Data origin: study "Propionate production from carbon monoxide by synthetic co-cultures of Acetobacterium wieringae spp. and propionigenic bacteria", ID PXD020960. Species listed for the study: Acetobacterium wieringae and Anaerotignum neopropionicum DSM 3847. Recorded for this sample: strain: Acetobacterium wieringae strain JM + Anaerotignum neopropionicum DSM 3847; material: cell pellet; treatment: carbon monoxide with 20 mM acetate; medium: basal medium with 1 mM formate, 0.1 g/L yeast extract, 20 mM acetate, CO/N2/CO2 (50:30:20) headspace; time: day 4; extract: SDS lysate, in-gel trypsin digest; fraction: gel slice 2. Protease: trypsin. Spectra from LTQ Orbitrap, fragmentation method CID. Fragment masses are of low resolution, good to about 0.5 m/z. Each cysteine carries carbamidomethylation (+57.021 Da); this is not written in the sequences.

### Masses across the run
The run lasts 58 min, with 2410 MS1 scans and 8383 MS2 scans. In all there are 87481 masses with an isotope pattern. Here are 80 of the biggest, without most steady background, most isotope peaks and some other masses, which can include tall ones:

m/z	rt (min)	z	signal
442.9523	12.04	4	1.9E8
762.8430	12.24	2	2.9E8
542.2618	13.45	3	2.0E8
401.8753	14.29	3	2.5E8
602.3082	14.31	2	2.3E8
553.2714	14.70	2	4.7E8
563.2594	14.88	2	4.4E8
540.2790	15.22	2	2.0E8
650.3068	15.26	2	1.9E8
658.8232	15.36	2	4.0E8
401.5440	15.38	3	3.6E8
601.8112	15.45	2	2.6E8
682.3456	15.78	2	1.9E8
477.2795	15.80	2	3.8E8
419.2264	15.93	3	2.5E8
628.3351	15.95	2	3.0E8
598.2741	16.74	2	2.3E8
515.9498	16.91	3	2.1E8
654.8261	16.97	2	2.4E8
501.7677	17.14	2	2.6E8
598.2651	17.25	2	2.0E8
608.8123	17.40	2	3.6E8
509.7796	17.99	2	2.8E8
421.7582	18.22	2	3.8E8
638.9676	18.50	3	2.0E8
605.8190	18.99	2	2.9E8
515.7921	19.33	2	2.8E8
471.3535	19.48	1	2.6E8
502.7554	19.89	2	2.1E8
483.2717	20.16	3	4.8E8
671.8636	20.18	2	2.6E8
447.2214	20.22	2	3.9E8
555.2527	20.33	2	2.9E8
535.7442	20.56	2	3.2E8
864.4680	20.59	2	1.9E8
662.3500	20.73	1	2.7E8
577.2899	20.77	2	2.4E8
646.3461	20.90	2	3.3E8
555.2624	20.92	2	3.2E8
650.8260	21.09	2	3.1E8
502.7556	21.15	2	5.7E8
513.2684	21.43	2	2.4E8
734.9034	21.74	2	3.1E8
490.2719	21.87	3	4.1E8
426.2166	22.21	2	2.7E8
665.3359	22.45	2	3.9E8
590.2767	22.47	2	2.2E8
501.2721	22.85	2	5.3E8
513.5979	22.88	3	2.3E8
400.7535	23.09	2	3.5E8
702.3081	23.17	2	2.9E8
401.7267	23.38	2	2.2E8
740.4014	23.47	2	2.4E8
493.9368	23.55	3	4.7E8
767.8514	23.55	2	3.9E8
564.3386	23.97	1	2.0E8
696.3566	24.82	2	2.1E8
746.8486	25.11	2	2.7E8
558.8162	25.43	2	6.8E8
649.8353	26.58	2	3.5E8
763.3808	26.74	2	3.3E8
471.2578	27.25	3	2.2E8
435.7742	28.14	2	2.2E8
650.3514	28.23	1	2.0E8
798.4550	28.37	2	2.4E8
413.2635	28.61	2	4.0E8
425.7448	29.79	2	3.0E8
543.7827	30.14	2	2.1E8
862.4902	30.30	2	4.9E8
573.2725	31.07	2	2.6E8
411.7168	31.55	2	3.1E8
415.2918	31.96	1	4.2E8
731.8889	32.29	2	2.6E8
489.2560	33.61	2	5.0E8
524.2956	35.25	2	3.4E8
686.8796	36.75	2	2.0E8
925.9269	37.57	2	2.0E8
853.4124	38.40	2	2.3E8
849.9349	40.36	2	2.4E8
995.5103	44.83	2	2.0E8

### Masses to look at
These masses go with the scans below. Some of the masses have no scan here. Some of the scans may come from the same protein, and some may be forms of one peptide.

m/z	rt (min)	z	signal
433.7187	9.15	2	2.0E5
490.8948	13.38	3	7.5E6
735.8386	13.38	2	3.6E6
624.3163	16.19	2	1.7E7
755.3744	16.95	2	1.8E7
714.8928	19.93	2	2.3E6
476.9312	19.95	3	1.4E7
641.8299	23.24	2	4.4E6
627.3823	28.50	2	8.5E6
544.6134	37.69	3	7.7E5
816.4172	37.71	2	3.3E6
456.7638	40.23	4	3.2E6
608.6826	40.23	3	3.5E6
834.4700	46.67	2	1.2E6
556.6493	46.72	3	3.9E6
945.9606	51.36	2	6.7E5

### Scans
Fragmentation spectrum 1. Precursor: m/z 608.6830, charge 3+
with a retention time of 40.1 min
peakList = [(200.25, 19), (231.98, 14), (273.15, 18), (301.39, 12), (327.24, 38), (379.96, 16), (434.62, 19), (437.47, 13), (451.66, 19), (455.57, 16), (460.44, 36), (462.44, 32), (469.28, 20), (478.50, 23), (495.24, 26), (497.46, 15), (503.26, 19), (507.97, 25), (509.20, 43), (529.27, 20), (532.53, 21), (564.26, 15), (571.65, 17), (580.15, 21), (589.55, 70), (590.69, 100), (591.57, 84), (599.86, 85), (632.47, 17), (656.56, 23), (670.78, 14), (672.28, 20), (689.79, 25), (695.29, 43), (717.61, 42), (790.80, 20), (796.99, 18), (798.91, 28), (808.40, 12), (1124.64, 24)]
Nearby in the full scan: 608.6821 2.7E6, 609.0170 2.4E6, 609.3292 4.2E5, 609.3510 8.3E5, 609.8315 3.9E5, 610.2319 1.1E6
Assigned peaks: [(301.39, "y8 3+"), (451.66, "y8 2+"), (460.44, "y4"), (462.44, "b8 2+"), (469.28, "b4"), (509.20, "y9 2+"), (589.55, "y5"), (717.61, "y6"), (790.80, "b7-H2O or y14 2+"), (796.99, "b14 2+")]
Suggested sequence: RSPQLILDAIKEVEGR
Assignment confidence: 99%

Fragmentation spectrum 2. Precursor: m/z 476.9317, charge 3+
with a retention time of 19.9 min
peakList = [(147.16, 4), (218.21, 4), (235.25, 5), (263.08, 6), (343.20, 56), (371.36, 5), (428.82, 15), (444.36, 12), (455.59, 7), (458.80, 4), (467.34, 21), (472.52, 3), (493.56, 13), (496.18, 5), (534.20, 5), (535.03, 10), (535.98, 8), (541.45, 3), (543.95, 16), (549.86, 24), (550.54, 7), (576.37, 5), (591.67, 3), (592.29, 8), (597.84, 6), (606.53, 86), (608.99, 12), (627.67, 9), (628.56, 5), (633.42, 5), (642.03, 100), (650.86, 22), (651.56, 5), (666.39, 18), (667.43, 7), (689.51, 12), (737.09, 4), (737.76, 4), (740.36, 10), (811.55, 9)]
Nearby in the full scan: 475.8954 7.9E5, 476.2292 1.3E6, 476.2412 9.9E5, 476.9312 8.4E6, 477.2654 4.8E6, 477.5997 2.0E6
Assigned peaks: [(147.16, "y1"), (218.21, "y2"), (343.20, "b3"), (371.36, "b6 2+"), (428.82, "b7 2+"), (444.36, "y4"), (493.56, "b8 2+"), (535.03, "y9-H2O 2+"), (543.95, "y9 2+"), (549.86, "b9 2+"), (592.29, "y10-H2O 2+"), (606.53, "b10 2+"), (642.03, "b11 2+")]
Suggested sequence: RADEIRDELLAK
Assignment confidence: 99%

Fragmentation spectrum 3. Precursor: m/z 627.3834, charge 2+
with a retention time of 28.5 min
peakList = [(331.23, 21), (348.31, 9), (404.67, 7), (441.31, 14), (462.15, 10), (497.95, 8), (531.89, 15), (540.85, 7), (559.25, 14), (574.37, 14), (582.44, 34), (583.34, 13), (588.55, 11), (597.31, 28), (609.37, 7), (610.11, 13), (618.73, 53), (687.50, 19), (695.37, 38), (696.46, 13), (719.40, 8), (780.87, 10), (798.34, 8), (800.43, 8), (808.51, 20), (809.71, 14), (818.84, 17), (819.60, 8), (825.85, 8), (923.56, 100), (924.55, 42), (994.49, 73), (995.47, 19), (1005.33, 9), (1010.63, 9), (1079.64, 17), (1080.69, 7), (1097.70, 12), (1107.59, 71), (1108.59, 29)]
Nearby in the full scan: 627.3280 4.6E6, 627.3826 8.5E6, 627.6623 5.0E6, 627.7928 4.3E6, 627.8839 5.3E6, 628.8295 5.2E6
Assigned peaks: [(331.23, "y3"), (348.31, "b6 2+"), (404.67, "b7 2+"), (441.31, "a4"), (497.95, "b9 2+"), (559.25, "y5"), (582.44, "b5"), (583.34, "b5 13C"), (618.73, "precursor-H2O 2+"), (695.37, "b6"), (696.46, "b6 13C"), (808.51, "b7"), (923.56, "b8"), (924.55, "b8 13C"), (994.49, "b9"), (995.47, "b9 13C"), (1010.63, "y9"), (1079.64, "y10-H2O or a10"), (1097.70, "y10"), (1107.59, "b10"), (1108.59, "b10 13C")]
Suggested sequence: RSPQLILDAIK
Assignment confidence: 99%

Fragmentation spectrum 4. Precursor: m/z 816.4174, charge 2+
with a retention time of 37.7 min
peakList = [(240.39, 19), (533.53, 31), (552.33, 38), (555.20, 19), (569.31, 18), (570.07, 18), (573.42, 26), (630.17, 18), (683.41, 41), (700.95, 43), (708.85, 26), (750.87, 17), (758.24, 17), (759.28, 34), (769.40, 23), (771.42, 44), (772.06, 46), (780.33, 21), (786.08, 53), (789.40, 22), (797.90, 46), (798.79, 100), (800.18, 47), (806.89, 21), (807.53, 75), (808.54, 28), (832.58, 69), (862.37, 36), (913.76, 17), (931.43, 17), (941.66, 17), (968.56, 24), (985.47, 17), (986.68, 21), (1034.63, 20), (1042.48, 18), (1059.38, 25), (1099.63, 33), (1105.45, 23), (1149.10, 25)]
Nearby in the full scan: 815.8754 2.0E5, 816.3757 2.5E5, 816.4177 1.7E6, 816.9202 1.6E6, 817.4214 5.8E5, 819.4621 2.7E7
Assigned peaks: [(533.53, "y5"), (555.20, "b6-H2O"), (573.42, "b6"), (683.41, "b7-H2O"), (807.53, "precursor-H2O 2+"), (832.58, "y7"), (931.43, "y8"), (968.56, "b9-H2O"), (986.68, "b9"), (1099.63, "b10")]
Suggested sequence: AATEAEQVWIDSLAK
Assignment confidence: 90%

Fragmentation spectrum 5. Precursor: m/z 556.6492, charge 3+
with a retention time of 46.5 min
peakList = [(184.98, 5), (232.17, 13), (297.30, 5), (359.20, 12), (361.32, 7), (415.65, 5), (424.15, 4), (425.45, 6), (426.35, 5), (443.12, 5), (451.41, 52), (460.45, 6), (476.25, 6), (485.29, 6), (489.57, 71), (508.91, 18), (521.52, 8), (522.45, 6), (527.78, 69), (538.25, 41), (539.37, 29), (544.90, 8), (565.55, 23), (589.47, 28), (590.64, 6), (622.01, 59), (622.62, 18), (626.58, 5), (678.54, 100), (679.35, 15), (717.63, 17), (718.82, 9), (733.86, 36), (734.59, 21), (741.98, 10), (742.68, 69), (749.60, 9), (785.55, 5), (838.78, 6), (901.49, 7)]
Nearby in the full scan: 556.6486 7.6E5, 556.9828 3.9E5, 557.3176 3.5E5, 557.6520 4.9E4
Relative to scan 1, this peptide measures about 156.10 Da lighter. Shared peaks include scan 1's y4, y5, y6, y8 2+ and y9 2+.
Assigned peaks: [(184.98, "b2"), (232.17, "y2"), (359.20, "y6 2+"), (361.32, "y3"), (451.41, "y8 2+"), (460.45, "y4"), (508.91, "y9 2+"), (521.52, "b5-H2O"), (527.78, "y14 3+"), (565.55, "y10 2+"), (589.47, "y5"), (590.64, "y5 13C"), (622.01, "y11 2+"), (678.54, "y12 2+"), (717.63, "y6"), (718.82, "y6 13C"), (742.68, "y13 2+"), (749.60, "b7-H2O"), (838.78, "b8"), (901.49, "y8")]
Suggested sequence: SPQLILDAIKEVEGR
Assignment confidence: 99%

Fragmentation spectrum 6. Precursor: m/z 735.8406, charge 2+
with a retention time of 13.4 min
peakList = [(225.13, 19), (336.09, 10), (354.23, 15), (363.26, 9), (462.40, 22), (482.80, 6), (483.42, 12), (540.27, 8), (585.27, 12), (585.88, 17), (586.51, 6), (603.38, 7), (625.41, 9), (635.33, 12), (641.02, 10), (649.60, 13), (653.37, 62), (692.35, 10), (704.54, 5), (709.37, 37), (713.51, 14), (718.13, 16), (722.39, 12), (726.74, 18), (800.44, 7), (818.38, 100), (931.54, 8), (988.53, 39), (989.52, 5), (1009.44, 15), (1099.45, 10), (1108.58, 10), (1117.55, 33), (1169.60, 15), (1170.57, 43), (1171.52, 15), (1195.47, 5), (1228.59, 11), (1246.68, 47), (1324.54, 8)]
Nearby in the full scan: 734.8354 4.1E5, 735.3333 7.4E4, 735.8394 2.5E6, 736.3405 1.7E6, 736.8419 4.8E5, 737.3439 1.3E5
Assigned peaks: [(225.13, "b2"), (336.09, "b3-H2O"), (354.23, "b3"), (363.26, "y3"), (462.40, "y4"), (483.42, "b4"), (540.27, "b5"), (625.41, "a6"), (635.33, "b6-H2O"), (653.37, "b6"), (692.35, "y13 2+"), (722.39, "b7-H2O"), (726.74, "precursor-H2O 2+"), (800.44, "y8-H2O"), (818.38, "y8"), (931.54, "y9"), (988.53, "y10"), (989.52, "y10 13C"), (1009.44, "b10"), (1108.58, "b11"), (1117.55, "y11"), (1195.47, "b12"), (1228.59, "y12-H2O"), (1246.68, "y12"), (1324.54, "b13")]
Suggested sequence: SHEEGISPGDVSEK
Assignment confidence: 99%

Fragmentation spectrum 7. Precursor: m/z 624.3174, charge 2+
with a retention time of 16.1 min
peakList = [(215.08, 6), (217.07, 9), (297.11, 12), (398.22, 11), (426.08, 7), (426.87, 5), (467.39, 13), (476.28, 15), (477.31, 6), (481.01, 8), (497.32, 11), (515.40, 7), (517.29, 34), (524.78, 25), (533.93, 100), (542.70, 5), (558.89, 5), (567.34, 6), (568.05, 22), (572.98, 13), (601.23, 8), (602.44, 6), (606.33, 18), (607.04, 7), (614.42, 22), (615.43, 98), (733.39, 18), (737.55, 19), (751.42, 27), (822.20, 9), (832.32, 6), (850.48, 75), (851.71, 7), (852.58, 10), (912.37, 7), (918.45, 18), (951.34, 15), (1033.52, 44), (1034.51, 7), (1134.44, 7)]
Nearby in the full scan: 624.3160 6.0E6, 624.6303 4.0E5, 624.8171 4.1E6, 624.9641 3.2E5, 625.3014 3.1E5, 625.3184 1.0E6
Assigned peaks: nothing assigned
Suggested sequence: no peptide assigned

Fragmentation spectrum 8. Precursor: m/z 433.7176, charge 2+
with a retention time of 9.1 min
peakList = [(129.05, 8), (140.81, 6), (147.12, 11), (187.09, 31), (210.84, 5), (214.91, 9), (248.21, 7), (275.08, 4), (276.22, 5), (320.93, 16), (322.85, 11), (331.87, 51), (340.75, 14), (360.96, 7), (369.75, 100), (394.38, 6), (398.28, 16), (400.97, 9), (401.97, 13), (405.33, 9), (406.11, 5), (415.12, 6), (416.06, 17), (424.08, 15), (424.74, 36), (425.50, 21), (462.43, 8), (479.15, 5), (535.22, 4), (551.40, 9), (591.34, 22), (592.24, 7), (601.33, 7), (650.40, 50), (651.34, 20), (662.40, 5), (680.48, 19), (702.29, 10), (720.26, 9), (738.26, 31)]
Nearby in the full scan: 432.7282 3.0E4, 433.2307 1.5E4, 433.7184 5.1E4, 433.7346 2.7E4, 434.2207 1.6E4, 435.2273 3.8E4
Assigned peaks: [(129.05, "b2"), (147.12, "y1"), (276.22, "b3"), (369.75, "y6 2+"), (405.33, "y7 2+ or b4"), (424.74, "precursor-H2O 2+"), (462.43, "y4"), (591.34, "y5"), (592.24, "y5 13C"), (601.33, "b6-H2O"), (702.29, "b7-H2O"), (720.26, "b7"), (738.26, "y6")]
Suggested sequence: GAM[Oxidation]ETITK
Assignment confidence: 99%

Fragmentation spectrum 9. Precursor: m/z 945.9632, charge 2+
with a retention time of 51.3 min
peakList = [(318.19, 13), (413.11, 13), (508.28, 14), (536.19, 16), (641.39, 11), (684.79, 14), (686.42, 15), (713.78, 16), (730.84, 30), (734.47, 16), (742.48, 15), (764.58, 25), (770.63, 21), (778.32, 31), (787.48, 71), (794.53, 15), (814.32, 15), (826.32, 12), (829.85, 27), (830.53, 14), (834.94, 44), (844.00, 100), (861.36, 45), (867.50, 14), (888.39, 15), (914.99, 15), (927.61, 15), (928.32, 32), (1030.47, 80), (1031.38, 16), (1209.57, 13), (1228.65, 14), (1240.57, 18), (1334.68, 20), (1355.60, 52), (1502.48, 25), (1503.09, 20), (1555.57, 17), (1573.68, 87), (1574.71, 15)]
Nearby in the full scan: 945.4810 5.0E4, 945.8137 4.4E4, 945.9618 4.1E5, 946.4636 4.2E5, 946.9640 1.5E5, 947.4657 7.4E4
Assigned peaks: [(318.19, "y2"), (536.19, "y4"), (686.42, "b6"), (764.58, "y6"), (787.48, "b14 2+"), (814.32, "b7"), (844.00, "b15 2+"), (861.36, "y7"), (1030.47, "b9"), (1031.38, "b9 13C"), (1240.57, "b11"), (1334.68, "y11"), (1355.60, "b12"), (1502.48, "b13"), (1555.57, "b14-H2O"), (1573.68, "b14"), (1574.71, "b14 13C")]
Suggested sequence: IDVNDEKESPLDFALW
Assignment confidence: 99%

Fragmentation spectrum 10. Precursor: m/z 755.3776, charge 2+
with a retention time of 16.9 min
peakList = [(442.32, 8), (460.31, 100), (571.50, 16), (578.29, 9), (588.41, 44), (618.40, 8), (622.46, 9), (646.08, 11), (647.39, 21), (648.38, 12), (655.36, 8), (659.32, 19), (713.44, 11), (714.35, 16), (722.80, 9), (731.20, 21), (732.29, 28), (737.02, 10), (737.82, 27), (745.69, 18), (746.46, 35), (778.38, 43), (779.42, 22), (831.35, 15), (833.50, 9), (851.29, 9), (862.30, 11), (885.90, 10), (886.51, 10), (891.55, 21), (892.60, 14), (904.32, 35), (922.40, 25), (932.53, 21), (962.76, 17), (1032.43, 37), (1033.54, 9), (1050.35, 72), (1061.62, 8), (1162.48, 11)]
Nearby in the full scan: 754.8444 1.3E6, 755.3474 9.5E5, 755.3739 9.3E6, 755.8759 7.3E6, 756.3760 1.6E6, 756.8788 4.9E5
Assigned peaks: [(442.32, "y4-H2O"), (460.31, "y4"), (578.29, "b5"), (588.41, "y5"), (659.32, "y6"), (732.29, "b7-H2O"), (746.46, "precursor-H2O 2+"), (831.35, "y8"), (833.50, "b8-H2O"), (851.29, "b8"), (904.32, "b9-H2O"), (922.40, "b9"), (932.53, "y9"), (1032.43, "b10-H2O"), (1033.54, "b10-H2O 13C"), (1050.35, "b10"), (1061.62, "y10"), (1162.48, "y11")]
Suggested sequence: TFVTETATAQPESK
Assignment confidence: 99%

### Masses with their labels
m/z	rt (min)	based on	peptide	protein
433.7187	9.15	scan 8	GAM[Oxidation]ETITK	Aminotransferase class I/II-fold pyridoxal phosphate-dependent enzyme (A0ABY6HB71)
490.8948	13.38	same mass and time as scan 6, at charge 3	SHEEGISPGDVSEK	cysS
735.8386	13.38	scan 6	SHEEGISPGDVSEK	cysS
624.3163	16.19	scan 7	unknown	-
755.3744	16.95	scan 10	TFVTETATAQPESK	Aminotransferase class I/II-fold pyridoxal phosphate-dependent enzyme (A0ABY6HB71)
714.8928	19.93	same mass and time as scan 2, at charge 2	RADEIRDELLAK	cysS
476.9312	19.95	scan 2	RADEIRDELLAK	cysS
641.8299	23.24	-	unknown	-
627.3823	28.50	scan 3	RSPQLILDAIK	Aminotransferase class I/II-fold pyridoxal phosphate-dependent enzyme (A0ABY6HB71)
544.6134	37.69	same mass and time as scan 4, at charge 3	AATEAEQVWIDSLAK	cysS
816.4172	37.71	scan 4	AATEAEQVWIDSLAK	cysS
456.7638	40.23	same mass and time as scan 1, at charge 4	RSPQLILDAIKEVEGR	Aminotransferase class I/II-fold pyridoxal phosphate-dependent enzyme (A0ABY6HB71)
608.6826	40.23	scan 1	RSPQLILDAIKEVEGR	Aminotransferase class I/II-fold pyridoxal phosphate-dependent enzyme (A0ABY6HB71)
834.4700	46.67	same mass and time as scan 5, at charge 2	SPQLILDAIKEVEGR	Aminotransferase class I/II-fold pyridoxal phosphate-dependent enzyme (A0ABY6HB71)
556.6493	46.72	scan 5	SPQLILDAIKEVEGR	Aminotransferase class I/II-fold pyridoxal phosphate-dependent enzyme (A0ABY6HB71)
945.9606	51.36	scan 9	IDVNDEKESPLDFALW	cysS

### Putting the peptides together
- Scans 1, 3, 5, 8 and 10: 5 peptides of Aminotransferase class I/II-fold pyridoxal phosphate-dependent enzyme (LNN31_13345, A0ABY6HB71). These scans cover residues 206-219, 305-312 and 403-418 of its 418 residues.
- Scans 2, 4, 6 and 9: 4 peptides of Cysteine--tRNA ligase (cysS, A0A1F2PLE6). These scans cover residues 77-90, 167-182, 335-349 and 438-449 of its 465 residues.